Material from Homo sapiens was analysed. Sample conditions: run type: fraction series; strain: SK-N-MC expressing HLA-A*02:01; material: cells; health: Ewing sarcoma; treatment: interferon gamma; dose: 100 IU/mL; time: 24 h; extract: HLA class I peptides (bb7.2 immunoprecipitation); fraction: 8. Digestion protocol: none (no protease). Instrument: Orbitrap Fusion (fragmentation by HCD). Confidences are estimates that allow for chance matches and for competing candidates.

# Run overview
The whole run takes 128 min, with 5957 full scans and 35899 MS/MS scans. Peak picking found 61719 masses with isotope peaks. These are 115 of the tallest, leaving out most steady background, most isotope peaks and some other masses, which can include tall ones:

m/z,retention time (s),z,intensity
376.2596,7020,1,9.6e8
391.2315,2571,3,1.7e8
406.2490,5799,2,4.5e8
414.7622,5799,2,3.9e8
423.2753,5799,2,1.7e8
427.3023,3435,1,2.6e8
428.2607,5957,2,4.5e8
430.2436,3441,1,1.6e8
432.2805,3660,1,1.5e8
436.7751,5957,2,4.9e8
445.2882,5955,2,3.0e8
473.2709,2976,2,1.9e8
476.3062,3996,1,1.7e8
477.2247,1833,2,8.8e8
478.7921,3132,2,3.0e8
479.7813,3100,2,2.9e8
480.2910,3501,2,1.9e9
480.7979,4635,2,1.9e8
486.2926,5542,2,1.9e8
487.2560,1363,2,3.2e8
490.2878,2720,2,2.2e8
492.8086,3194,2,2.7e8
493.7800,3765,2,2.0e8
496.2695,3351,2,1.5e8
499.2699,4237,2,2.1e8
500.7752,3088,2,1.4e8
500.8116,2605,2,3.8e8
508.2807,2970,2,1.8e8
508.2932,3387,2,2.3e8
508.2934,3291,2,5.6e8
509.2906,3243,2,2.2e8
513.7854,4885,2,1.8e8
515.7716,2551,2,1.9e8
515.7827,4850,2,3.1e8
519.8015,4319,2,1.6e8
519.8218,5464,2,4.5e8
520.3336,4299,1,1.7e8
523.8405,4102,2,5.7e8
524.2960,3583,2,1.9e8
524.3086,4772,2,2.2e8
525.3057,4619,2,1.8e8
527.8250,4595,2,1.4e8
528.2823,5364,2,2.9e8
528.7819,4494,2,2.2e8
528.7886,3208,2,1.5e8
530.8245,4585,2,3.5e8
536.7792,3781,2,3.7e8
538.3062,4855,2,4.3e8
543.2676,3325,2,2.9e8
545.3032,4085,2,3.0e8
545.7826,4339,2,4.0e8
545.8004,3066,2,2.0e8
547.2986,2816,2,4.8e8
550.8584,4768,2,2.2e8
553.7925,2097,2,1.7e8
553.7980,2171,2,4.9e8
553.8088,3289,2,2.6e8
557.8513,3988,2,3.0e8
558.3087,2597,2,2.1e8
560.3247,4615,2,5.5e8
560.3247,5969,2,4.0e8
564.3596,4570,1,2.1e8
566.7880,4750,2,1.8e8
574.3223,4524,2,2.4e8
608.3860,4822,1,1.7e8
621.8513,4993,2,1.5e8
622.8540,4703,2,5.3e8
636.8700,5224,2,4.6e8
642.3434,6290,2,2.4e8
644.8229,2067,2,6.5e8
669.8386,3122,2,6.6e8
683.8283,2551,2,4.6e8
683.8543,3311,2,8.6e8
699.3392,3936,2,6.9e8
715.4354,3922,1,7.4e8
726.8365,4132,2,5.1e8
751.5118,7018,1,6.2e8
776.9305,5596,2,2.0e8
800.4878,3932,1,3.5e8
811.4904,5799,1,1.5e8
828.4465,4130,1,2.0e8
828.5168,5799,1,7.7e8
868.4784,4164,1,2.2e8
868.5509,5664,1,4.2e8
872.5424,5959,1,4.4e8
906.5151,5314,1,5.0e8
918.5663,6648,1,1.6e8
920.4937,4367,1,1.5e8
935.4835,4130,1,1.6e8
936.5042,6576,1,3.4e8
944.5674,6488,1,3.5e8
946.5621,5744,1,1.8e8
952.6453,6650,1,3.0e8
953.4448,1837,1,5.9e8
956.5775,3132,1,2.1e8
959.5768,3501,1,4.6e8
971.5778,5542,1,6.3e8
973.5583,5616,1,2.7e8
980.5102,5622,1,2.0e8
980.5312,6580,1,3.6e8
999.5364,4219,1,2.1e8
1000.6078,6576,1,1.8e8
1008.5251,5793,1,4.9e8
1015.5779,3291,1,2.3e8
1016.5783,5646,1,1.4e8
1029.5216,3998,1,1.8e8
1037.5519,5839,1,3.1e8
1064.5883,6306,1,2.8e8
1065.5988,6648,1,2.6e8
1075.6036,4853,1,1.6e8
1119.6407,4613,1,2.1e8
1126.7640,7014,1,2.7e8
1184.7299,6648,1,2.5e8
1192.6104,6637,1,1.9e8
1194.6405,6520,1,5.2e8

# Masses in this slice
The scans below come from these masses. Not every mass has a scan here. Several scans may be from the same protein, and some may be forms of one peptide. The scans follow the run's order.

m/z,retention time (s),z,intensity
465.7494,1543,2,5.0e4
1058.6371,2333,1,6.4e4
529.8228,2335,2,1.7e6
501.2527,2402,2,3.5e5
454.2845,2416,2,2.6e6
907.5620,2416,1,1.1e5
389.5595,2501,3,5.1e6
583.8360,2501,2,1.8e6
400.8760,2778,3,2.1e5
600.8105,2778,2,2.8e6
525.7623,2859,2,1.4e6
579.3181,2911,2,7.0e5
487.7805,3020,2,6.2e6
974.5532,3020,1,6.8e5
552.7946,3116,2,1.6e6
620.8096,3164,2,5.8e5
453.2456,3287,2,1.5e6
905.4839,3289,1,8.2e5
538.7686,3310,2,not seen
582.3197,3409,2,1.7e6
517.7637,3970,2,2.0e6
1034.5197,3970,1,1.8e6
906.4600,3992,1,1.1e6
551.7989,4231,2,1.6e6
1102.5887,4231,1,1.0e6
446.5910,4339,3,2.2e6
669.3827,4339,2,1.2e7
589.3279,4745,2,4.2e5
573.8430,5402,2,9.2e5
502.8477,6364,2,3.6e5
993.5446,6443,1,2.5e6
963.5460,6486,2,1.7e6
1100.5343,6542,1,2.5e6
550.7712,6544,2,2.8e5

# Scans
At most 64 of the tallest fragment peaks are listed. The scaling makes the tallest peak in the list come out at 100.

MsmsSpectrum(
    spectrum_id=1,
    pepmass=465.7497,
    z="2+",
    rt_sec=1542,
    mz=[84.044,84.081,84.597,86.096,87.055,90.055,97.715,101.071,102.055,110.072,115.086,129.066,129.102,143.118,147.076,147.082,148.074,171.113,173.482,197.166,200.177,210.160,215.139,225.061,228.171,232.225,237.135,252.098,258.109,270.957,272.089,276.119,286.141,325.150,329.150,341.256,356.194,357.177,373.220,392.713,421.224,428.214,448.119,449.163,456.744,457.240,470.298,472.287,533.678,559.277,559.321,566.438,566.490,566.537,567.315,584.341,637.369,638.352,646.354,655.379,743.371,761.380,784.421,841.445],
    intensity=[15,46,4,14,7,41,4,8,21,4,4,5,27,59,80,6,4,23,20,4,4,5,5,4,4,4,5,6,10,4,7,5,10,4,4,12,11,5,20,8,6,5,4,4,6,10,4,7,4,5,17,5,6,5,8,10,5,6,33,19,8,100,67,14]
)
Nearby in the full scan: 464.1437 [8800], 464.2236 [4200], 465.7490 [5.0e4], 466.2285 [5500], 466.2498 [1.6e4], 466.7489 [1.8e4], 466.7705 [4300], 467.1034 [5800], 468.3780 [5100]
Proposed sequence: KVLENAEGA
How sure: very strong
Close rivals: none
Source protein: Stress-70 protein, mitochondrial (HSPA9, P38646)
Peaks accounted for: y(2) 147.076 | b(7) 784.421 | immonium K-NH3 84.081 | y(1) 90.055 | immonium E 102.055 | b(6) 655.379 | immonium E-H2O 84.044 | b(8) 841.445 | immonium L/I 86.096 | b(3) 341.256 | b(5) 584.341 | y(3)-H2O 258.109 | parent-NH3++ 457.240 | b(7)++ 392.713 | b(5)-NH3 567.315 | immonium N 87.055 | b(6)-NH3 638.352 | b(8)++ 421.224 | parent-H2O++ 456.744 | y(3) 276.119 | LENA internal 428.214 | b(2)-H2O 210.160 | y(2)-H2O 129.066 | b(6)-H2O 637.369 | LEN internal 357.177 | b(2) 228.171 | b(4) 470.298 | a(2) 200.177 | y(4)-H2O 329.150

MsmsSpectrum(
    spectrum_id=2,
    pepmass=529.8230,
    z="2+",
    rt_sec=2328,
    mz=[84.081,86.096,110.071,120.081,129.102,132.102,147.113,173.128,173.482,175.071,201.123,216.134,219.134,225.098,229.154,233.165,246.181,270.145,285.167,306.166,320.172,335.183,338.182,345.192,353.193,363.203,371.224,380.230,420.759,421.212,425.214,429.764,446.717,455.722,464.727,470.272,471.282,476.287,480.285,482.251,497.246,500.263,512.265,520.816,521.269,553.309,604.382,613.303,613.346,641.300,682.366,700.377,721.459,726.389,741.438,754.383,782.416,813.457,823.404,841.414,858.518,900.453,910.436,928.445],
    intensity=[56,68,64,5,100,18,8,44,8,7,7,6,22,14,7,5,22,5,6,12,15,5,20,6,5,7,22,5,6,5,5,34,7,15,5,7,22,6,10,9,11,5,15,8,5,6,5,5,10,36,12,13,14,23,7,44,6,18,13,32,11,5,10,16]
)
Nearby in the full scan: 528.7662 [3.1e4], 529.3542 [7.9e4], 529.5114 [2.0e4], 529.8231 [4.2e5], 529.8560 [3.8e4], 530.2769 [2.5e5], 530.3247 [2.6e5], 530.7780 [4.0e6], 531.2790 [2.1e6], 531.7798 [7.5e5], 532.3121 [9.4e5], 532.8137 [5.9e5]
Proposed sequence: SLHSKFIKV
How sure: very strong
Close rivals: none
Source protein: Forkhead box protein O4 (FOXO4, P98177)
Peaks accounted for: immonium L/I 86.096 | immonium H 110.071 | immonium K-NH3 84.081 | a(2) 173.128 | y(7)++ 429.764 | y(2) 246.181 | b(8)++ 471.282 | b(3) 338.182 | b(7) 813.457 | b(3)-H2O 320.172 | y(6) 721.459 | b(6) 700.377 | b(6)-H2O 682.366 | y(7) 858.518 | parent-H2O++ 520.816 | b(2) 201.123 | SKF internal 363.203 | y(2)-NH3 229.154 | SKF-H2O internal 345.192 | SKFI internal 476.287 | b(5) 553.309 | y(7)-H2O++ 420.759 | b(4) 425.214 | HSKF internal 500.263 | immonium F 120.081 | HSK-H2O internal 335.183 | HSK internal 353.193

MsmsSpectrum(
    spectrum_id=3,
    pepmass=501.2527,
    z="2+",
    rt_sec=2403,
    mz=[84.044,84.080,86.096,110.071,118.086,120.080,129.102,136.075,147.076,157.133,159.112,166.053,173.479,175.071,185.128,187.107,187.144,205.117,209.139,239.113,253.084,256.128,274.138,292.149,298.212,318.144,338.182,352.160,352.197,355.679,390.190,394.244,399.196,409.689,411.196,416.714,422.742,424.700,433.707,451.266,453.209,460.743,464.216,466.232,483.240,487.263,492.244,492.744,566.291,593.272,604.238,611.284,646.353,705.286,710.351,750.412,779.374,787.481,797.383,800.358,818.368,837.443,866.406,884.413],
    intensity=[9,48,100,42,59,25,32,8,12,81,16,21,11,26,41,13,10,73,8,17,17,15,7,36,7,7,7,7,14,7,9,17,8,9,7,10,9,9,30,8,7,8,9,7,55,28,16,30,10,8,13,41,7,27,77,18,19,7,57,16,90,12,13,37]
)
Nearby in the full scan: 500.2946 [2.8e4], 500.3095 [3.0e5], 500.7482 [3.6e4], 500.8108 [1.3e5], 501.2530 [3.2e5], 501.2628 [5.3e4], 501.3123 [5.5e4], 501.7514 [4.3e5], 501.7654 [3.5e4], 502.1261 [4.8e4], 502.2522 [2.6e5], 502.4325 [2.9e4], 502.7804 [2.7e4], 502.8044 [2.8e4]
Proposed sequence: KM[Oxidation]STFVSSV
How sure: very strong
Close rivals: none
Source protein: VWFA and cache domain-containing protein 1 (CACHD1, Q5VU97)
Peaks accounted for: b(6) 710.351 | y(2) 205.117 | y(1) 118.086 | b(7) 797.383 | immonium K-NH3 84.080 | b(5) 611.284 | b(8) 884.413 | y(3) 292.149 | b(8)-H2O++ 433.707 | immonium F 120.080 | b(7)-H2O 779.374 | parent-H2O++ 492.244 | y(2)-H2O 187.107 | b(8)-H2O 866.406 | b(7)-H2O++ 390.190 | b(4) 464.216 | b(5)-H2O 593.272 | b(7)++ 399.196 | b(6)++ 355.679 | y(3)-H2O 274.138 | b(6)-CH4SO 646.353
Likely also present: ALLTHVDSM[Oxidation]/2 at m/z 501.75, with y(1) 166.053 | b(2) 185.128 | y(2) 253.084 | b(3) 298.212 | y(5) 604.238 | y(6) 705.286 | b(7) 750.412 | y(7) 818.368 | b(8) 837.443

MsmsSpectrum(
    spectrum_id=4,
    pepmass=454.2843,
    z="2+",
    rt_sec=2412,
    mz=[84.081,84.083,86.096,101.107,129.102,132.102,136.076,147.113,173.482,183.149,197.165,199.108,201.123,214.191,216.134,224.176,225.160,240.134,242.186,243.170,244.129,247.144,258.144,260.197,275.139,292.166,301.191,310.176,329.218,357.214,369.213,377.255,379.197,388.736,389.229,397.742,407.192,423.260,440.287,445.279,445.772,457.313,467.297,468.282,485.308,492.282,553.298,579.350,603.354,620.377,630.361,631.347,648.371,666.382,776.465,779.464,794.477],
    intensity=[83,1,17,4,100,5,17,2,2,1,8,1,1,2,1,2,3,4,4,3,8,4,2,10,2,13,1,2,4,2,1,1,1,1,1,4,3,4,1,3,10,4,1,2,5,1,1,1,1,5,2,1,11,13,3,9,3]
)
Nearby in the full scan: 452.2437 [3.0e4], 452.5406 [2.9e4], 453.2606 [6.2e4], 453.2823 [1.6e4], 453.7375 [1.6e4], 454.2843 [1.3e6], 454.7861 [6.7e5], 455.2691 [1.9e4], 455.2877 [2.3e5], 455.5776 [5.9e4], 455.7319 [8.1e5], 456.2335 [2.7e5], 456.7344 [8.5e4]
Proposed sequence: KLSGVYKL
How sure: very strong
Close rivals: none
Source protein: F-box only protein 7 (FBXO7, Q9Y3I1)
Peaks accounted for: immonium K-NH3 84.081 | immonium Y 136.076 | immonium L/I 86.096 | y(6) 666.382 | b(6) 648.371 | parent-NH3++ 445.772 | y(2) 260.197 | y(7) 779.464 | SGV internal 244.129 | b(5) 485.308 | a(6) 620.377 | y(1) 132.102 | y(3) 423.260 | a(5) 457.313 | a(1) 101.107 | b(3) 329.218 | b(2) 242.186 | LSG-H2O internal 240.134 | b(7) 776.465 | SGVY internal 407.192 | y(2)-NH3 243.170 | parent-H2O++ 445.279 | b(2)-NH3 225.160 | b(2)-H2O 224.176 | a(2) 214.191 | b(5)-NH3 468.282 | LSGV internal 357.214 | b(6)-H2O 630.361 | LSG internal 258.144 | b(7)++ 388.736 | b(6)-NH3 631.347 | b(4)-NH3 369.213 | y(5) 579.350 | b(5)-H2O 467.297

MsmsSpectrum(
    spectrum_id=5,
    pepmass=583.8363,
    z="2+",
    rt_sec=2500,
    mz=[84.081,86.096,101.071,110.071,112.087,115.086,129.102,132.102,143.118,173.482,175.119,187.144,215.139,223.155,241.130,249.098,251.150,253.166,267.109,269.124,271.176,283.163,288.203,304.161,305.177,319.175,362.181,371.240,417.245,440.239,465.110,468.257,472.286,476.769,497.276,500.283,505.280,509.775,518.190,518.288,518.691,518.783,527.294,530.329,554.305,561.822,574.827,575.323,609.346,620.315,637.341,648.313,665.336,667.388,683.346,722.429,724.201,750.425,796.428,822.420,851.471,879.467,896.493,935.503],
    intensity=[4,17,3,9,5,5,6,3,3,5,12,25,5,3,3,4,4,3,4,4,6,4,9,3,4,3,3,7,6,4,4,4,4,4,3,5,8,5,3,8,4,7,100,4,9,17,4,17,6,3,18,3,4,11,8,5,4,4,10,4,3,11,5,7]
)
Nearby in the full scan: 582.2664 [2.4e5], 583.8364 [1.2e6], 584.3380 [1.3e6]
Proposed sequence: TLREHLERL
How sure: very strong
Close rivals: none
Source protein: Zinc finger CCHC domain-containing protein 2 (ZCCHC2, Q9C0B9)
Peaks accounted for: a(2) 187.144 | b(5) 637.341 | parent-NH3++ 575.323 | immonium L/I 86.096 | y(5) 667.388 | b(7) 879.467 | y(6) 796.428 | y(2) 288.203 | immonium H 110.071 | b(8)++ 518.288 | y(7)-NH3 935.503 | b(3) 371.240 | y(3) 417.245 | a(5) 609.346 | y(2)-NH3 271.176 | b(4) 500.283 | b(2) 215.139 | a(6) 722.429 | b(8)-NH3++ 509.775 | immonium R-NH3 112.087 | HL internal 251.150 | b(6) 750.425 | a(4) 472.286 | EH internal 267.109 | parent-H2O++ 574.827 | y(4) 530.329 | y(7)-NH3++ 468.257 | EH-H2O internal 249.098 | y(7)++ 476.769 | b(7)++ 440.239 | y(1) 132.102 | b(5)++ 319.175 | a(7) 851.471 | HL-CO internal 223.155 | b(5)-NH3 620.315

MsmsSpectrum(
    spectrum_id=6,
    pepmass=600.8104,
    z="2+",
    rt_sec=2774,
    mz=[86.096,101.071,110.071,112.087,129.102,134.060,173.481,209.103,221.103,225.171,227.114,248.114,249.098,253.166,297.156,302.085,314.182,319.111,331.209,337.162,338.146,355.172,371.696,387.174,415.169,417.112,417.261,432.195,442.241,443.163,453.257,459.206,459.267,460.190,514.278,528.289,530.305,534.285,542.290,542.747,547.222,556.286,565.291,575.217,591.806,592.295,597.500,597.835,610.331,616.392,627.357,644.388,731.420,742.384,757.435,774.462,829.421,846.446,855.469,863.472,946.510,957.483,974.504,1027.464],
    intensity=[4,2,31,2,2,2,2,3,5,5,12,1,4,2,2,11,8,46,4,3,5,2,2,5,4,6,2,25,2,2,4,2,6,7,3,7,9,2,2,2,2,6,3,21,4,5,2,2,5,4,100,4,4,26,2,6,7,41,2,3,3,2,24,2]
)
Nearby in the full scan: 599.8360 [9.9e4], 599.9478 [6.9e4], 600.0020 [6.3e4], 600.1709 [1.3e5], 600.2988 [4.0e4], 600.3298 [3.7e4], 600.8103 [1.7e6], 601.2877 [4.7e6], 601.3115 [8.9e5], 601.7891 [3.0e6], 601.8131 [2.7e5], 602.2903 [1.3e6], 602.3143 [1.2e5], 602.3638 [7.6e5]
Proposed sequence: RLFNISDQHA
How sure: very strong
Close rivals: none
Source protein: Anaphase-promoting complex subunit 7 (ANAPC7, Q9UJX3)
Peaks accounted for: b(5)-NH3 627.357 | b(7) 846.446 | immonium H 110.071 | b(8) 974.504 | y(2) 227.114 | b(5)-NH3++ 314.182 | b(7)-NH3 829.421 | b(9)++ 556.286 | y(3)-NH3 338.146 | parent-NH3++ 592.295 | immonium L/I 86.096 | a(5) 616.392 | b(5) 644.388 | parent-H2O++ 591.806 | b(6) 731.420 | a(8) 946.510 | y(3)-H2O 337.162 | b(4)-NH3 514.278 | y(2)-H2O 209.103 | b(2)-NH3 253.166 | immonium Q 101.071 | b(8)-NH3 957.483 | b(3) 417.261 | y(3) 355.172 | immonium R-NH3 112.087

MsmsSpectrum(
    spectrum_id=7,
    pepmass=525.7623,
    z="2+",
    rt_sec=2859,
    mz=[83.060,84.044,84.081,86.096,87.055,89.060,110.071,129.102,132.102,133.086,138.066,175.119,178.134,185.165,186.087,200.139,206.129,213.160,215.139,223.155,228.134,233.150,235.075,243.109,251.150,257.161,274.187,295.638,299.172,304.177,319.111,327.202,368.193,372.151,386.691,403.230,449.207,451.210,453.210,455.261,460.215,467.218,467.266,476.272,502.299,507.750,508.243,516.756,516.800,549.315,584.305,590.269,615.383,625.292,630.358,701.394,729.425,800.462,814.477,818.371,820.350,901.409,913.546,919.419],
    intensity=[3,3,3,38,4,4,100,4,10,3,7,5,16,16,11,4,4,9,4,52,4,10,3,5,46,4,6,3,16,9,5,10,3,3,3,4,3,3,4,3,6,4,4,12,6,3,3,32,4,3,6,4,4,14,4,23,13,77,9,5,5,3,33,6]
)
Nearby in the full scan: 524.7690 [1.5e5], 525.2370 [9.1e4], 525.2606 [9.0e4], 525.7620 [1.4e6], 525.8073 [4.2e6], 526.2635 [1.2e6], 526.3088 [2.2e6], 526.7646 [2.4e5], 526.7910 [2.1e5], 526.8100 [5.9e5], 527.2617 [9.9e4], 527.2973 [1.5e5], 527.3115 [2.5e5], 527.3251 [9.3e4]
Proposed sequence: VLNQESM[Oxidation]TL
How sure: very strong
Close rivals: none
Source protein: E3 ubiquitin-protein ligase DTX3L (DTX3L, Q8TDB6)
Peaks accounted for: immonium L/I 86.096 | parent-H2O++ 516.756 | a(2) 185.165 | y(1) 132.102 | b(3) 327.202 | y(2) 233.150 | b(2) 213.160 | b(8) 919.419 | b(5) 584.305 | b(7) 818.371 | y(7)-H2O 820.350 | y(4) 467.218 | immonium N 87.055 | y(2)-H2O 215.139 | y(4)-H2O 449.207 | b(8)-H2O 901.409 | immonium E-H2O 84.044 | NQE internal 372.151 | b(4) 455.261
Likely also present: HLANIVERV/2 at m/z 525.81, with b(2) 251.150 | y(2) 274.187 | y(3) 403.230 | y(4) 502.299 | b(5) 549.315 | y(5) 615.383 | y(6) 729.425 | y(7) 800.462 | y(8) 913.546

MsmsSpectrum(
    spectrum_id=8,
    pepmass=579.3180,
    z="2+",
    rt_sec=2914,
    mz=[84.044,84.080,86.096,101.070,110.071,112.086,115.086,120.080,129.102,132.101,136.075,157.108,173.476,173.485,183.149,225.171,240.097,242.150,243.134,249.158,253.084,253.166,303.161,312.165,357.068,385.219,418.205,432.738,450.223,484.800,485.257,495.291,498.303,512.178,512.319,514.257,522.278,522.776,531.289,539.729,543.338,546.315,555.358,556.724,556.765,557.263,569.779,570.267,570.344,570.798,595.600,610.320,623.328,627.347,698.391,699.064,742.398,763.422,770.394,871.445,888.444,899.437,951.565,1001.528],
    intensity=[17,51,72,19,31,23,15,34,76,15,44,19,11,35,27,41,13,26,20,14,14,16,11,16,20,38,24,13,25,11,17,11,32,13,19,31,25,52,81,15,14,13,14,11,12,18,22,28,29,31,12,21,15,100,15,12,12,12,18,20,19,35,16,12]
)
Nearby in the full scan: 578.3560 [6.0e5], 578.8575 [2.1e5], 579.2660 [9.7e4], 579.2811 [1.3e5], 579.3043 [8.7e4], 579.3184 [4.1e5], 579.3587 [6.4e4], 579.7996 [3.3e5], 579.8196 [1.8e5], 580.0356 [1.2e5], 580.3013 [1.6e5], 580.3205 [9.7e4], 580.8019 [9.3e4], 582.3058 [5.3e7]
Proposed sequence: RLLEDARDGL
How sure: very strong
Close rivals: none
Source protein: Rootletin (CROCC, Q5TZA2)
Peaks accounted for: b(5) 627.347 | y(5) 531.289 | immonium L/I 86.096 | y(5)-NH3 514.257 | immonium R-NH3 112.086 | b(5)-NH3 610.320 | b(4) 512.319 | y(8) 888.444 | immonium E-H2O 84.044 | b(8)++ 485.257 | b(2)-NH3 253.166 | y(1) 132.101 | b(6) 698.391 | y(9) 1001.528 | b(4)-NH3 495.291

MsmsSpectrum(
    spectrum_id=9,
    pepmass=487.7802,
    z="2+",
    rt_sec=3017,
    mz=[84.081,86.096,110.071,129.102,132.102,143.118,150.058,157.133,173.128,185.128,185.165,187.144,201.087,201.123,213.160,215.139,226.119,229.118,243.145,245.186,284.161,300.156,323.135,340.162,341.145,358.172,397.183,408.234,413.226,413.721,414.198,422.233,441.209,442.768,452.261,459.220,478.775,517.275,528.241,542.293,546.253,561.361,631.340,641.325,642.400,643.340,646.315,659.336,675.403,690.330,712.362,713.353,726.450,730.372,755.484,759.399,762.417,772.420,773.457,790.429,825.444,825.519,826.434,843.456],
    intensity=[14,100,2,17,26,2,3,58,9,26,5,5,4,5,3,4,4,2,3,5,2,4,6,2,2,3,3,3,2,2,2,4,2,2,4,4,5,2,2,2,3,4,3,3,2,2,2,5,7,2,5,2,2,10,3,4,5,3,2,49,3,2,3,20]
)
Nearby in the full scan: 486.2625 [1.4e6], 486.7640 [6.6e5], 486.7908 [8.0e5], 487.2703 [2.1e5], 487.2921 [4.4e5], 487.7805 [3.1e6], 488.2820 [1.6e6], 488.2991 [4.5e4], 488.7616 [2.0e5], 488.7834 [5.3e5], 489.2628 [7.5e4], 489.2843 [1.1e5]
Proposed sequence: ALDNKTSLL
How sure: very strong
Close rivals: none
Source protein: CLIP-associating protein 1 (CLASP1, Q7Z460)
Peaks accounted for: immonium L/I 86.096 | a(2) 157.133 | y(7) 790.429 | b(2) 185.128 | y(1) 132.102 | b(8) 843.456 | immonium K-NH3 84.081 | b(7) 730.372 | SL-CO internal 173.128 | y(6) 675.403 | SL internal 201.123 | parent-H2O++ 478.775 | b(7)-H2O 712.362 | y(2) 245.186 | y(8)++ 452.261 | b(3) 300.156 | b(8)++ 422.233 | DNKT internal 459.220 | y(5) 561.361 | b(8)-H2O 825.444 | y(7)-H2O 772.420 | DNK internal 358.172 | b(8)-NH3 826.434 | NK internal 243.145 | b(8)-NH3++ 413.721 | b(7)-NH3 713.353 | LD internal 229.118 | b(5) 542.293 | b(6) 643.340 | b(8)-H2O++ 413.226 | b(4) 414.198

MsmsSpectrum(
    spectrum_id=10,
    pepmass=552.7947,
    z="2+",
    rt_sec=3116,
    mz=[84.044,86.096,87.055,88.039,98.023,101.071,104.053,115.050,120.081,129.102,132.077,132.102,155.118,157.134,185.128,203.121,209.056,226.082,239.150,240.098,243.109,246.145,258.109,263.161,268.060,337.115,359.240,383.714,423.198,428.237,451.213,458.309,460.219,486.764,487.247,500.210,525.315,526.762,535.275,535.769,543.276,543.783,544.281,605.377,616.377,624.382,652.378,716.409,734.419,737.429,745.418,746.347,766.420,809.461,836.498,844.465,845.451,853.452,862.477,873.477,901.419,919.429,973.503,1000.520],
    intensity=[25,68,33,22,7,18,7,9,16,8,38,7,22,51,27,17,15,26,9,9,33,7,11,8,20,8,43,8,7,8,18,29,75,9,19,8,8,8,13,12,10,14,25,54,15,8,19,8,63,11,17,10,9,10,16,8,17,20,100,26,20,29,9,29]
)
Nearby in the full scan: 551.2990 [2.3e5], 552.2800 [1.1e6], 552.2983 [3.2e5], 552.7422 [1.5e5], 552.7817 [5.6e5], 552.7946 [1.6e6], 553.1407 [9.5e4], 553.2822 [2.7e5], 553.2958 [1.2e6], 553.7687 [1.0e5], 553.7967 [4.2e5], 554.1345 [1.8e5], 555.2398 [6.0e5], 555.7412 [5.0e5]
Proposed sequence: NQQEFVRAL
How sure: very strong
Close rivals: none
Source protein: Small ribosomal subunit protein eS19 (RPS19, P39019)
Peaks accounted for: y(7) 862.477 | immonium L/I 86.096 | y(6) 734.419 | y(5) 605.377 | y(3) 359.240 | b(2) 243.109 | a(1) 87.055 | y(4) 458.309 | y(2)-H2O 185.128 | b(2)-NH3 226.082 | immonium E-H2O 84.044 | parent-NH3++ 544.281 | b(8)++ 487.247 | immonium Q 101.071 | y(7)-NH3 845.451 | immonium F 120.081 | parent-H2O++ 543.783 | QE internal 258.109 | b(6) 746.347 | QE-H2O internal 240.098 | y(8)-H2O++ 486.764 | y(6)-H2O 716.409 | y(7)-H2O 844.465 | b(4) 500.210 | y(1) 132.102

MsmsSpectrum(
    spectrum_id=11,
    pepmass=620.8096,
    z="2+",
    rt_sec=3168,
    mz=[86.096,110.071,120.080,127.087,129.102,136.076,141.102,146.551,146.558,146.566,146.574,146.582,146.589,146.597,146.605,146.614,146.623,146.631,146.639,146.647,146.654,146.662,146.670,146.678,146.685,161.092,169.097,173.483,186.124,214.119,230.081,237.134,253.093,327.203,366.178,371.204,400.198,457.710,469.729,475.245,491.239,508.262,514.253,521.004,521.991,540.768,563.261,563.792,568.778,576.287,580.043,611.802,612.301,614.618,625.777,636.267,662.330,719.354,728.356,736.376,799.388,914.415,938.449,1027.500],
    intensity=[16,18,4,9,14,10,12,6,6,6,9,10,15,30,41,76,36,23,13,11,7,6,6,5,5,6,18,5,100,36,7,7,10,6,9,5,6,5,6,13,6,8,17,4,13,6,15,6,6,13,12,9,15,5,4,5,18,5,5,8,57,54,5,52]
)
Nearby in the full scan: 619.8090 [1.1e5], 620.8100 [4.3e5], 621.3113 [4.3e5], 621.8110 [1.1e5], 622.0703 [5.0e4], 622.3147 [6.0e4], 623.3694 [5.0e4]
Proposed sequence: NVIDHVRDMAA
How sure: very strong
Close rivals: none
Source protein: Anaphase-promoting complex subunit 7 (ANAPC7, Q9UJX3)
Peaks accounted for: a(2) 186.124 | y(7) 799.388 | y(8) 914.415 | y(9) 1027.500 | b(2) 214.119 | y(6) 662.330 | immonium H 110.071 | y(9)++ 514.253 | immonium L/I 86.096 | parent-NH3++ 612.301 | y(5) 563.261 | b(8)++ 475.245 | b(10)++ 576.287 | DH internal 253.093 | parent-H2O++ 611.802 | IDH internal 366.178 | DHVR internal 508.262 | HV internal 237.134 | b(9)++ 540.768 | y(2) 161.092 | y(10)++ 563.792 | b(3) 327.203 | y(7)++ 400.198 | y(8)++ 457.710 | VRD internal 371.204

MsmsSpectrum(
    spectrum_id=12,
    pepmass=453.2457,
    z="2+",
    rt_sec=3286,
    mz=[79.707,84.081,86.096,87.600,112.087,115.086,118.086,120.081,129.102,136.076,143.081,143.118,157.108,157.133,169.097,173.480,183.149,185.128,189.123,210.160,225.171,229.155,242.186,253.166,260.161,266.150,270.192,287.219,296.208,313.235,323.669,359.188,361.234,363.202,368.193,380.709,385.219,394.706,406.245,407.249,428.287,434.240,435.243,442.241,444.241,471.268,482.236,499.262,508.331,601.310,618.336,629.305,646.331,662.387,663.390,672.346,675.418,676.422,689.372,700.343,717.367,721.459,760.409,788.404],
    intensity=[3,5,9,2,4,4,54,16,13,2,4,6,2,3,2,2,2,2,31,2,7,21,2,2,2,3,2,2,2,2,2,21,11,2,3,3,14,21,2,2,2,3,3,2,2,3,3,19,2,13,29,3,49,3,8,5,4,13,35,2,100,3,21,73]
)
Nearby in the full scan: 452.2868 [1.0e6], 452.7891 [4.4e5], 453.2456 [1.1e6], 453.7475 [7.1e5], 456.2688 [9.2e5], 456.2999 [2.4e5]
Proposed sequence: RLDGGFAAV
How sure: very strong
Close rivals: none
Source protein: Ribosome assembly protein METTL17, mitochondrial (METTL17, Q9H7H0)
Peaks accounted for: b(7) 717.367 | b(8) 788.404 | y(1) 118.086 | b(6) 646.331 | a(7) 689.372 | y(2) 189.123 | a(6) 618.336 | b(7)++ 359.188 | a(8) 760.409 | b(8)++ 394.706 | b(5) 499.262 | immonium F 120.081 | b(3) 385.219 | immonium L/I 86.096 | immonium R-NH3 112.087 | AA internal 143.081 | AA-CO internal 115.086 | a(5) 471.268 | b(3)-NH3 368.193 | b(5)-NH3 482.236 | b(6)-NH3 629.305 | parent-H2O++ 444.241 | b(4) 442.241 | y(3) 260.161 | b(2)-NH3 253.166 | b(2) 270.192 | b(6)++ 323.669 | b(7)-NH3 700.343

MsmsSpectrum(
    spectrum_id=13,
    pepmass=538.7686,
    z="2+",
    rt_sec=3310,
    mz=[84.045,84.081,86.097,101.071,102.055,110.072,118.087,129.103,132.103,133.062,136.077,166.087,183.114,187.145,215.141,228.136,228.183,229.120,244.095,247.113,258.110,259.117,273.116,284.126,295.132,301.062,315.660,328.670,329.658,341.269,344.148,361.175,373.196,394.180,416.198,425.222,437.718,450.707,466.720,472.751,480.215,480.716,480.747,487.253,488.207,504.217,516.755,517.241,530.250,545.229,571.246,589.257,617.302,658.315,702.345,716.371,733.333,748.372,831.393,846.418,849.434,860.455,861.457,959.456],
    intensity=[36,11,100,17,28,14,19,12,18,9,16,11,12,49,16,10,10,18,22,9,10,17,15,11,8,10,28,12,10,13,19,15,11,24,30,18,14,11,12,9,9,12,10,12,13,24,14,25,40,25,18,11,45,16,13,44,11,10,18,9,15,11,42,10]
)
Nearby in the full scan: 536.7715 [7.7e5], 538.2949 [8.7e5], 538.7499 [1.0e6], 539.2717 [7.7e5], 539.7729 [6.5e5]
Proposed sequence: VM[Oxidation]QEIVDQV
How sure: very strong
Close rivals: none
Source protein: Integrator complex subunit 3 (INTS3, Q68E01)
Peaks accounted for: immonium L/I 86.097 | b(5) 617.302 | b(6) 716.371 | immonium E-H2O 84.045 | immonium E 102.055 | b(4) 504.217 | y(1) 118.087 | y(3)-NH3 344.148 | b(7) 831.393 | y(2)-NH3 229.120 | immonium Q 101.071 | y(3) 361.175 | b(2)-CH4SO 183.114 | b(8) 959.456 | y(2)-H2O 228.136 | b(2) 247.113

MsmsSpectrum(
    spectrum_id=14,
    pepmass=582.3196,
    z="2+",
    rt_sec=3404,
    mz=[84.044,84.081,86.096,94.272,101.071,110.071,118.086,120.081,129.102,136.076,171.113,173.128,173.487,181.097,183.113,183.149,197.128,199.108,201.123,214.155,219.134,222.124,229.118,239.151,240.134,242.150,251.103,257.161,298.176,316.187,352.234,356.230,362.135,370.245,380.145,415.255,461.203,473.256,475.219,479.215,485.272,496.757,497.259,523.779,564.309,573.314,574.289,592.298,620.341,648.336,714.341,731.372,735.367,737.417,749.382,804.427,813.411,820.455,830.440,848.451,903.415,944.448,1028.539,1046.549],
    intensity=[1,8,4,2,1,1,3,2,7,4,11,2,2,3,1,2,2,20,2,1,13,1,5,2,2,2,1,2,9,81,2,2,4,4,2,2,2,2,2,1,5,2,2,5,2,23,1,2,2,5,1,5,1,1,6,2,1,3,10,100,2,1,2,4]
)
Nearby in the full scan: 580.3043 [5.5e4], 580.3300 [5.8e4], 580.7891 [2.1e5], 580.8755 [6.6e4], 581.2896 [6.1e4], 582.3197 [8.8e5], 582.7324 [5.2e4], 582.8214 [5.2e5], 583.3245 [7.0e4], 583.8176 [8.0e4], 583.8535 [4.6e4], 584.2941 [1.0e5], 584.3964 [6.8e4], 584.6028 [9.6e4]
Proposed sequence: KQIDYTVPTV
How sure: very strong
Close rivals: none
Source protein: Transmembrane protein 106B (TMEM106B, Q9NUM4)
Peaks accounted for: b(7) 848.451 | y(3) 316.187 | parent-H2O++ 573.314 | PT internal 199.108 | y(2) 219.134 | PT-CO internal 171.113 | b(7)-H2O 830.440 | y(3)-H2O 298.176 | immonium K-NH3 84.081 | b(6) 749.382 | b(6)-H2O 731.372 | b(5) 648.336 | b(9)++ 523.779 | ID internal 229.118 | b(4) 485.272 | b(9) 1046.549 | immonium Y 136.076 | b(3) 370.245 | immonium L/I 86.096 | DYT-H2O internal 362.135 | a(7) 820.455 | y(1) 118.086 | PT-H2O internal 181.097 | QI internal 242.150 | b(2)-NH3 240.134 | b(2) 257.161 | y(2)-H2O 201.123 | b(9)-H2O 1028.539 | VP internal 197.128 | b(2)-H2O 239.151 | DYT internal 380.145 | b(8)++ 473.256 | a(5) 620.341 | b(3)-H2O 352.234 | y(4) 415.255 | DYTV internal 479.215 | QI-CO internal 214.155 | immonium Q 101.071 | immonium Q-NH3 84.044

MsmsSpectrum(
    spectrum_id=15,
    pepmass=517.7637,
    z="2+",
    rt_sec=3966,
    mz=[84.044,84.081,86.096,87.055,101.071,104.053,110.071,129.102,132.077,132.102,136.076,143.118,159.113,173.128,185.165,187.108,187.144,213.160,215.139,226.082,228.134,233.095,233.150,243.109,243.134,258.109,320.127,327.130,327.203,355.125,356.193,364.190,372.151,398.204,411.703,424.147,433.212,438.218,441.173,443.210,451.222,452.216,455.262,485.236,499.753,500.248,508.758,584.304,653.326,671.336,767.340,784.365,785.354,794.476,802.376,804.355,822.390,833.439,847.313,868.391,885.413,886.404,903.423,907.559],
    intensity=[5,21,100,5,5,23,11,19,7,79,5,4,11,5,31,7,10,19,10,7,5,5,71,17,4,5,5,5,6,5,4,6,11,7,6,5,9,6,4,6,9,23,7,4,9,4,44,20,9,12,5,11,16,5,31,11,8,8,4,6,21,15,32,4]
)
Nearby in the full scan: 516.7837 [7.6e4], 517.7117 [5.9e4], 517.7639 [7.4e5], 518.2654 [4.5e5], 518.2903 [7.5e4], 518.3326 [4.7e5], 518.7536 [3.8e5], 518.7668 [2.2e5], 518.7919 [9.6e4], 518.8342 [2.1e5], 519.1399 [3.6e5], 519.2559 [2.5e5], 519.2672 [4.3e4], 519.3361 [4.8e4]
Relative to scan 7, this peptide measures about 16.00 Da lighter. Shared peaks include scan 7's b(2), b(3), b(4), b(5), y(1) and y(2). Moved by the same mass: scan 7's b(7) to 802.376, b(8) to 903.423, y(4) to 451.222.
Proposed sequence: VLNQESMTL
How sure: very strong
Close rivals: none
Source protein: E3 ubiquitin-protein ligase DTX3L (DTX3L, Q8TDB6)
Peaks accounted for: immonium L/I 86.096 | y(1) 132.102 | y(2) 233.150 | parent-H2O++ 508.758 | b(8) 903.423 | a(2) 185.165 | b(7) 802.376 | immonium M 104.053 | b(8)-H2O 885.413 | b(5) 584.304 | b(2) 213.160 | NQ internal 243.109 | b(7)-NH3 785.354 | b(8)-NH3 886.404 | b(6) 671.336 | y(7)-H2O 804.355 | b(7)-H2O 784.365 | NQE internal 372.151 | y(2)-H2O 215.139 | b(6)-H2O 653.326 | y(4) 451.222 | y(4)-H2O 433.212 | b(4) 455.262 | b(3) 327.203 | y(3) 364.190 | LN internal 228.134 | MT internal 233.095 | immonium E-H2O 84.044 | SMT internal 320.127 | QE internal 258.109 | immonium N 87.055 | immonium Q 101.071 | LNQE internal 485.236 | LNQ internal 356.193

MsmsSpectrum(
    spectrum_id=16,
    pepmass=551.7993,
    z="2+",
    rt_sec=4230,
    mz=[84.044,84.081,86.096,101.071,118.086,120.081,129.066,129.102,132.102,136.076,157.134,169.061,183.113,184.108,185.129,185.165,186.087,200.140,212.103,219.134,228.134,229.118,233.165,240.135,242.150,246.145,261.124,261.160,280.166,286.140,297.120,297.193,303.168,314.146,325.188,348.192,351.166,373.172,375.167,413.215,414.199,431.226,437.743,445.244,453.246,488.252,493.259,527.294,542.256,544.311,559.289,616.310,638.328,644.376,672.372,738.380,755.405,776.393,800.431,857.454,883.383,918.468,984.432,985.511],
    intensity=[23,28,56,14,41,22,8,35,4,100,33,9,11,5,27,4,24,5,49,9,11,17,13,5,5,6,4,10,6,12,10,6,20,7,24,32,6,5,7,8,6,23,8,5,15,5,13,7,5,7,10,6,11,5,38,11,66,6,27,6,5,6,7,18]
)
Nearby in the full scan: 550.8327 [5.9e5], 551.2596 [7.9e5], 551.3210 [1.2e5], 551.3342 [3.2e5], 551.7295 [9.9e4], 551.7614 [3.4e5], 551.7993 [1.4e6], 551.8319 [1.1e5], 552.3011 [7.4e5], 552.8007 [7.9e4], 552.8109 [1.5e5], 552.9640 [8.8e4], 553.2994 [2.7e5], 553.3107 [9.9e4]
Proposed sequence: ALYPNIQGQV
How sure: very strong
Close rivals: none
Source protein: Vitamin D 25-hydroxylase (CYP2R1, Q6VVX0)
Peaks accounted for: immonium Y 136.076 | y(7) 755.405 | immonium L/I 86.096 | PN internal 212.103 | y(1) 118.086 | b(6) 672.372 | a(2) 157.134 | b(3) 348.192 | b(7) 800.431 | b(2) 185.129 | QG internal 186.087 | PNI internal 325.188 | y(4) 431.226 | immonium Q-NH3 84.044 | y(3) 303.168 | b(9) 985.511 | y(2)-NH3 229.118 | PNIQ internal 453.246 | immonium Q 101.071 | y(3)-NH3 286.140 | y(7)-NH3 738.380 | PNIQGQ internal 638.328 | y(2)-H2O 228.134 | b(5) 559.289 | y(4)-H2O 413.215 | YPN internal 375.167 | y(5) 544.311 | QGQ internal 314.146 | y(8) 918.468 | y(4)-NH3 414.199 | y(2) 246.145 | b(8) 857.454 | PN-CO internal 184.108 | b(5)-NH3 542.256 | LYPN internal 488.252 | a(6) 644.376 | IQ internal 242.150 | b(4) 445.244 | YP internal 261.124

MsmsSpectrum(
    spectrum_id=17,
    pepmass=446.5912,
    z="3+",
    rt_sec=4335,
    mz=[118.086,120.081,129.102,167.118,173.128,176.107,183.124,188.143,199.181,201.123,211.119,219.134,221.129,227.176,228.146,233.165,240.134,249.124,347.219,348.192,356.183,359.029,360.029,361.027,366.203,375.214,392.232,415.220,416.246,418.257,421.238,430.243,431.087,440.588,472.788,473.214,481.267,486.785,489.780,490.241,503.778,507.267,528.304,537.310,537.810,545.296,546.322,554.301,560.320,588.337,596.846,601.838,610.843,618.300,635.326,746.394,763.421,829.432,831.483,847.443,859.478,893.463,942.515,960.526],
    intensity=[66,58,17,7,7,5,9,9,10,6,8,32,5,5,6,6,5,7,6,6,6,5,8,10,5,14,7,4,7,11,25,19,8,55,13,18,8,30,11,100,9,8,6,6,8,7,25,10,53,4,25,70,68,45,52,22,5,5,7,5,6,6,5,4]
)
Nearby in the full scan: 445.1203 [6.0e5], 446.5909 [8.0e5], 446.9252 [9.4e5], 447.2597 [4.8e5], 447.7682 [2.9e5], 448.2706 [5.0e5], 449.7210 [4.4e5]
Proposed sequence: RAFDQKLIFTV
How sure: very strong
Close rivals: none
Source protein: E3 ubiquitin-protein ligase DTX3L (DTX3L, Q8TDB6)
Peaks accounted for: b(4) 490.241 | b(10)-H2O++ 601.838 | b(10)++ 610.843 | y(1) 118.086 | immonium F 120.081 | parent-H2O+++ 440.588 | b(9)++ 560.320 | b(5) 618.300 | y(2) 219.134 | b(8)++ 486.785 | b(7)-H2O++ 421.238 | b(6) 746.394 | b(7)++ 430.243 | b(4)-NH3 473.214 | b(3) 375.214 | LI-CO internal 199.181 | b(2)-NH3 211.119 | FT internal 249.124 | a(7) 831.483 | b(7) 859.478 | a(3) 347.219 | y(3)-H2O 348.192 | y(2)-H2O 201.123 | b(2) 228.146 | FT-CO internal 221.129 | LI internal 227.176 | y(3) 366.203

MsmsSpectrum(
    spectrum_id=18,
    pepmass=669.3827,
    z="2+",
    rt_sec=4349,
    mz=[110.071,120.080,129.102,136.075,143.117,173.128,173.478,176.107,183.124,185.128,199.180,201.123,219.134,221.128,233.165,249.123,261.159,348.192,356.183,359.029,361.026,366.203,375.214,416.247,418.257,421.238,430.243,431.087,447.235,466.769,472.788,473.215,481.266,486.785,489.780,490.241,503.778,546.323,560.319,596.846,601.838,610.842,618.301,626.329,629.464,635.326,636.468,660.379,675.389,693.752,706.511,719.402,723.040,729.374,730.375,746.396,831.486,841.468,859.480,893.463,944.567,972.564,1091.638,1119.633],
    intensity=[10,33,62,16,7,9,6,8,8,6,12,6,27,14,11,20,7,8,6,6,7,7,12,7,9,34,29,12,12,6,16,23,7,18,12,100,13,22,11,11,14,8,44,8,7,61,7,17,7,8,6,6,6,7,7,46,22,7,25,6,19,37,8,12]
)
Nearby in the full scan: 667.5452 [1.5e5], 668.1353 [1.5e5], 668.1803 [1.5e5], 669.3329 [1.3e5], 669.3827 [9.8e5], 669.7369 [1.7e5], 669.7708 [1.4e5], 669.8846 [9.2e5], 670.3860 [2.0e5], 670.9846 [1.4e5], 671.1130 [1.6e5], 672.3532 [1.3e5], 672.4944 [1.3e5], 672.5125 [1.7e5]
The same neutral mass as scan 17, at another charge and at about the same time. Recurring here: scan 17's b(6), b(7), b(7)++, b(8)++, b(9)++, b(10)++, y(2) and y(3).
Proposed sequence: RAFDQKLIFTV
How sure: very strong
Close rivals: none
Source protein: E3 ubiquitin-protein ligase DTX3L (DTX3L, Q8TDB6)
Peaks accounted for: b(4) 490.241 | b(6) 746.396 | b(5) 618.301 | b(8) 972.564 | b(7)-H2O++ 421.238 | immonium F 120.080 | b(7)++ 430.243 | y(2) 219.134 | b(7) 859.480 | b(4)-NH3 473.215 | a(7) 831.486 | FT internal 249.123 | a(8) 944.567 | b(8)++ 486.785 | parent-H2O++ 660.379 | b(10)-H2O++ 601.838 | FT-CO internal 221.128 | b(3) 375.214 | b(9) 1119.633 | b(9)++ 560.319 | IF-CO internal 233.165 | y(3)-H2O 348.192 | b(10)++ 610.842 | a(9) 1091.638 | b(6)-NH3 729.374 | b(7)-H2O 841.468 | y(3) 366.203 | IF internal 261.159 | y(2)-H2O 201.123

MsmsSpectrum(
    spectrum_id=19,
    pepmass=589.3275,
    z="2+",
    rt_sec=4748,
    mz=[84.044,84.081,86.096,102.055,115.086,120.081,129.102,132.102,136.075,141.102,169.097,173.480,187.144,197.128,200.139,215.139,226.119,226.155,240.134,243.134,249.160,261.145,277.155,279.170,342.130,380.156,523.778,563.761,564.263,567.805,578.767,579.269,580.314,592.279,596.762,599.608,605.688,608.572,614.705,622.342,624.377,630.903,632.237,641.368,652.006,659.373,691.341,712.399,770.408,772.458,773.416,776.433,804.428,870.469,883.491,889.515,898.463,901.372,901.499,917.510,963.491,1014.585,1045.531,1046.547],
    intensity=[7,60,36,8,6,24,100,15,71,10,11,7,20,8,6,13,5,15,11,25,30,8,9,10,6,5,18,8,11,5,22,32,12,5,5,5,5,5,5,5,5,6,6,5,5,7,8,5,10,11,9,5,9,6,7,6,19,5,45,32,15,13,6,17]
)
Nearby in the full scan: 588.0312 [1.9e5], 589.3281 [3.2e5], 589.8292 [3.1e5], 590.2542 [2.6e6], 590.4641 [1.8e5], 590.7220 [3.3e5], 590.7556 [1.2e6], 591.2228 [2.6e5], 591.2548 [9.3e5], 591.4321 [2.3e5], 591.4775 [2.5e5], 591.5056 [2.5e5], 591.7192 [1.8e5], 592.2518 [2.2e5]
Proposed sequence: YLEERLIEL
How sure: very strong
Close rivals: none
Source protein: FYVE and coiled-coil domain-containing protein 1 (FYCO1, Q9BQS8)
Peaks accounted for: immonium Y 136.075 | y(7) 901.499 | immonium L/I 86.096 | b(7) 917.510 | a(2) 249.160 | y(2)-H2O 243.134 | b(8)++ 523.778 | b(8) 1046.547 | y(1) 132.102 | y(8) 1014.585 | y(6) 772.458 | b(2) 277.155 | b(6) 804.428 | immonium E 102.055 | y(2) 261.145 | b(5) 691.341 | immonium E-H2O 84.044 | y(7)-H2O 883.491 | a(7) 889.515 | a(6) 776.433

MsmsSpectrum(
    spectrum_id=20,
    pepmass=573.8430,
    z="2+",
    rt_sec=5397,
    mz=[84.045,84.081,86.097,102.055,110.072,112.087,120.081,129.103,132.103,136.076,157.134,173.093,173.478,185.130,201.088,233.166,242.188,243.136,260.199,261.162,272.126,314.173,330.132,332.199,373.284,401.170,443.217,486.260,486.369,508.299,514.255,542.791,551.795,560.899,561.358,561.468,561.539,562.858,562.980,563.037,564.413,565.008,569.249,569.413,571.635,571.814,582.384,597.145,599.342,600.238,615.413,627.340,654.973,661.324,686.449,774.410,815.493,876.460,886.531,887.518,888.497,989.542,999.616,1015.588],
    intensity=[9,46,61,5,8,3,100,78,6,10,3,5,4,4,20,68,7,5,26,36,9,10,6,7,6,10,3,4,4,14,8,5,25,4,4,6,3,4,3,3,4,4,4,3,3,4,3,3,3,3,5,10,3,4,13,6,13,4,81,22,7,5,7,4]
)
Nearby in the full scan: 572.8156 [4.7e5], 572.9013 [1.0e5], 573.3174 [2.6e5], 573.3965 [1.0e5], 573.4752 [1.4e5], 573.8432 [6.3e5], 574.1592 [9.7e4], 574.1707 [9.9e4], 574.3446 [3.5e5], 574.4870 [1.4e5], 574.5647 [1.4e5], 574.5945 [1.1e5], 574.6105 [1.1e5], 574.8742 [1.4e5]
Proposed sequence: FLAEAELLKL
How sure: very strong
Close rivals: none
Source protein: Ras GTPase-activating-like protein IQGAP3 (IQGAP3, Q86VI3)
Peaks accounted for: immonium F 120.081 | y(8) 886.531 | a(2) 233.166 | immonium L/I 86.097 | immonium K-NH3 84.081 | b(2) 261.162 | y(2) 260.199 | AE internal 201.088 | b(9)++ 508.299 | y(6) 686.449 | y(7) 815.493 | LAE internal 314.173 | AEAE internal 401.170 | immonium E-H2O 84.045 | AEA internal 272.126 | y(9) 999.616 | b(3) 332.199 | y(2)-H2O 242.188 | y(3) 373.284 | b(7) 774.410 | y(1) 132.103 | EAE internal 330.132 | EL internal 243.136 | immonium E 102.055 | y(5) 615.413 | AE-CO internal 173.093 | b(9) 1015.588 | LA internal 185.130 | b(6) 661.324 | y(4) 486.369 | LA-CO internal 157.134 | EAEL internal 443.217

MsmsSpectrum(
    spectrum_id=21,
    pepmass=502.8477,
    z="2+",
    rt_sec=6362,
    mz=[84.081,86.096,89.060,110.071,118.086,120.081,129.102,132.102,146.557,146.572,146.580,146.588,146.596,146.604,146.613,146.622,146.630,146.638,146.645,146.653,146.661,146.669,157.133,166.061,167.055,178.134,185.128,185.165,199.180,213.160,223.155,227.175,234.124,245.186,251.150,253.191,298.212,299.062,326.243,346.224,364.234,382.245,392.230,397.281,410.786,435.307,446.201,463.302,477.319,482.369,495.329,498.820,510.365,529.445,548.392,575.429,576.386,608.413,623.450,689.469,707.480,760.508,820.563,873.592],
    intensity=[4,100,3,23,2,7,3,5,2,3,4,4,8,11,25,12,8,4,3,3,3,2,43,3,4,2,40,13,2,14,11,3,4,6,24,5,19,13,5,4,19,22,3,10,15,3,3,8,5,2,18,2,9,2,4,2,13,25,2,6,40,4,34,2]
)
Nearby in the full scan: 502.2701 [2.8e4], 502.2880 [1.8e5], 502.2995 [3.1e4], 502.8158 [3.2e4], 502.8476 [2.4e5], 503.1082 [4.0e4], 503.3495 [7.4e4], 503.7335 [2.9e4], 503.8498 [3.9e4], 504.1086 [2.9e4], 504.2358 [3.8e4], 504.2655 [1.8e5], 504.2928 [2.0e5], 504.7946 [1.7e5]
Proposed sequence: ALIVLIHLL
How sure: very strong
Close rivals: none
Source protein: F-box only protein 7 (FBXO7, Q9Y3I1)
Peaks accounted for: immonium L/I 86.096 | a(2) 157.133 | y(6) 707.480 | b(2) 185.128 | y(7) 820.563 | y(5) 608.413 | IH internal 251.150 | immonium H 110.071 | y(3) 382.245 | b(3) 298.212 | y(3)-H2O 364.234 | y(4) 495.329 | y(7)++ 410.786 | IV internal 213.160 | IV-CO internal 185.165 | IH-CO internal 223.155 | b(4) 397.281 | b(5) 510.365 | VLIH internal 463.302 | y(2) 245.186 | y(1) 132.102 | y(4)-H2O 477.319 | LIV internal 326.243 | b(7) 760.508 | y(2)-H2O 227.175 | b(8) 873.592 | b(6) 623.450 | a(5) 482.369

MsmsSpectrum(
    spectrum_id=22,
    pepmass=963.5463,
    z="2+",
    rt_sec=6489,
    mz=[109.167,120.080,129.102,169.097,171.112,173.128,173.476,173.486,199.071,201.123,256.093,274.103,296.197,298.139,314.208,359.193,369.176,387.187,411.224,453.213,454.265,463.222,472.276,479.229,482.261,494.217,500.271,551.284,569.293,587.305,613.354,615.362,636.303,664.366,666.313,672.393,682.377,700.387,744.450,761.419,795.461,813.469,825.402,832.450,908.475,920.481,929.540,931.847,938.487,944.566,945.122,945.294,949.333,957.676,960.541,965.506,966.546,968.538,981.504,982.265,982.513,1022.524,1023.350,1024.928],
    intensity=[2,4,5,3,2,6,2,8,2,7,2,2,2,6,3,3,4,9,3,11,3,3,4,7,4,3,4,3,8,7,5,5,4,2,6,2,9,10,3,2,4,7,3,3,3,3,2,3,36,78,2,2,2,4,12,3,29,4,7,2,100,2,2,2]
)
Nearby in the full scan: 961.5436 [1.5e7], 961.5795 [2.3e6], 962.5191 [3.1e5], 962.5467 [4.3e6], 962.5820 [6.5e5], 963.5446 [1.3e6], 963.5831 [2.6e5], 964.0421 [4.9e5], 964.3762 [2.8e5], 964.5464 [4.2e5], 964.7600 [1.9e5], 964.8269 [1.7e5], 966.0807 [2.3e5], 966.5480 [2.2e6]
Proposed sequence: unidentified

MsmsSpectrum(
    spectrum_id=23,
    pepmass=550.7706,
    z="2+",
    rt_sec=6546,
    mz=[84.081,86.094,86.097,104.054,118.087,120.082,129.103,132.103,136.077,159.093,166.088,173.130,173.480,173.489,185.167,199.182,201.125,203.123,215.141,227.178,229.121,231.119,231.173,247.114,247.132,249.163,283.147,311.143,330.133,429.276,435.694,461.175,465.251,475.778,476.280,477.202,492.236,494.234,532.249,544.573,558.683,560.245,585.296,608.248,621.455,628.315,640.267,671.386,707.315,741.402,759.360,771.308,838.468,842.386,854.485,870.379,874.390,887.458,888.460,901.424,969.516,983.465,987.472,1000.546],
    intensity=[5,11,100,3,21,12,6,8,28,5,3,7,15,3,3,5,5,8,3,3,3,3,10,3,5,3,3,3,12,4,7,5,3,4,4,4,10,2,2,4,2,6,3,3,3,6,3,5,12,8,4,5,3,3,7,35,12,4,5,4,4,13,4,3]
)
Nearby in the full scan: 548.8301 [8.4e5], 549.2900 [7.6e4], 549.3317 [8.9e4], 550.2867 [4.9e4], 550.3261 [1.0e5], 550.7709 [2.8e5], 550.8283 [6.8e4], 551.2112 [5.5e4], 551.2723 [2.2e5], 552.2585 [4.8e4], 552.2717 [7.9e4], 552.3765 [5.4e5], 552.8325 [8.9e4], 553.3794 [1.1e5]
Proposed sequence: MVDDVFYIV
How sure: very strong
Close rivals: none
Source protein: Conserved oligomeric Golgi complex subunit 4 (COG4, Q9H9E3)
Peaks accounted for: immonium L/I 86.097 | b(7) 870.379 | immonium Y 136.077 | y(1) 118.087 | b(8) 983.465 | VDD internal 330.133 | immonium F 120.082 | b(6) 707.315 | y(2) 231.173 | a(2) 203.123 | b(5) 560.245 | b(4) 461.175 | DDVF internal 477.202 | b(2) 231.119 | FY internal 311.143 | immonium M 104.054 | FY-CO internal 283.147 | a(7) 842.386 | a(5) 532.249

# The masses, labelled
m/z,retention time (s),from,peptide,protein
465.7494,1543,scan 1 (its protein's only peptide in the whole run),KVLENAEGA,HSPA9 (rests on one peptide)
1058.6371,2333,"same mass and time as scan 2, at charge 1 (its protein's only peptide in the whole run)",SLHSKFIKV,FOXO4 (rests on one peptide)
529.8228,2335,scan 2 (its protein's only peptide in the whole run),SLHSKFIKV,FOXO4 (rests on one peptide)
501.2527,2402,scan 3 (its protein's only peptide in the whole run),KM[Oxidation]STFVSSV,CACHD1 (rests on one peptide)
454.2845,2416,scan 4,KLSGVYKL,FBXO7
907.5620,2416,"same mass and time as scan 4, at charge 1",KLSGVYKL,FBXO7
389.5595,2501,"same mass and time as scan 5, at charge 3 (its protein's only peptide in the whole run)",TLREHLERL,ZCCHC2 (rests on one peptide)
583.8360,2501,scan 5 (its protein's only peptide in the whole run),TLREHLERL,ZCCHC2 (rests on one peptide)
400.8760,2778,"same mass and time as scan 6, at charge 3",RLFNISDQHA,ANAPC7
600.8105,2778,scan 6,RLFNISDQHA,ANAPC7
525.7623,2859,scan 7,VLNQESM[Oxidation]TL,DTX3L
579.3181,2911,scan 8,RLLEDARDGL,CROCC
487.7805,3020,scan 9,ALDNKTSLL,CLASP1
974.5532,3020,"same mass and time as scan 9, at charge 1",ALDNKTSLL,CLASP1
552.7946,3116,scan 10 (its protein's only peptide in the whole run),NQQEFVRAL,RPS19 (rests on one peptide)
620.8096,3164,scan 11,NVIDHVRDMAA,ANAPC7
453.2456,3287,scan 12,RLDGGFAAV,METTL17
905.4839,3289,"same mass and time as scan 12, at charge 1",RLDGGFAAV,METTL17
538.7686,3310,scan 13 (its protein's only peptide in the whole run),VM[Oxidation]QEIVDQV,INTS3 (rests on one peptide)
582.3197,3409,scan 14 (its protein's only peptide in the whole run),KQIDYTVPTV,TMEM106B (rests on one peptide)
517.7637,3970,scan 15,VLNQESMTL,DTX3L
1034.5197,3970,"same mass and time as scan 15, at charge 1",VLNQESMTL,DTX3L
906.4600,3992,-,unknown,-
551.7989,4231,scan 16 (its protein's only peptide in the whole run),ALYPNIQGQV,CYP2R1 (rests on one peptide)
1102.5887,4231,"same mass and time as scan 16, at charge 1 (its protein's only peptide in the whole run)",ALYPNIQGQV,CYP2R1 (rests on one peptide)
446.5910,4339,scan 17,RAFDQKLIFTV,DTX3L
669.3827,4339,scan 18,RAFDQKLIFTV,DTX3L
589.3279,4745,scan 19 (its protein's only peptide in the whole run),YLEERLIEL,FYCO1 (rests on one peptide)
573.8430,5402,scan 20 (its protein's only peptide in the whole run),FLAEAELLKL,IQGAP3 (rests on one peptide)
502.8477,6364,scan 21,ALIVLIHLL,FBXO7
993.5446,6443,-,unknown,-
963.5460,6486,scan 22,unknown,-
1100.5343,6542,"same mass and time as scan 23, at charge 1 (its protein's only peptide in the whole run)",MVDDVFYIV,COG4 (rests on one peptide)
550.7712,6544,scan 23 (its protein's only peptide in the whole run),MVDDVFYIV,COG4 (rests on one peptide)

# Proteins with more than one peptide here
- Scans 4 and 21: 2 peptides of F-box only protein 7 (FBXO7, Q9Y3I1). These scans cover residues 198-206 and 229-236 of its 522 residues.
- Scans 6 and 11: 2 peptides of Anaphase-promoting complex subunit 7 (ANAPC7, Q9UJX3). These scans cover residues 2-12 and 296-305 of its 565 residues.
- Scans 7, 15, 17 and 18: 2 peptides of E3 ubiquitin-protein ligase DTX3L (DTX3L, Q8TDB6). These scans cover residues 484-492 and 679-689 of its 740 residues.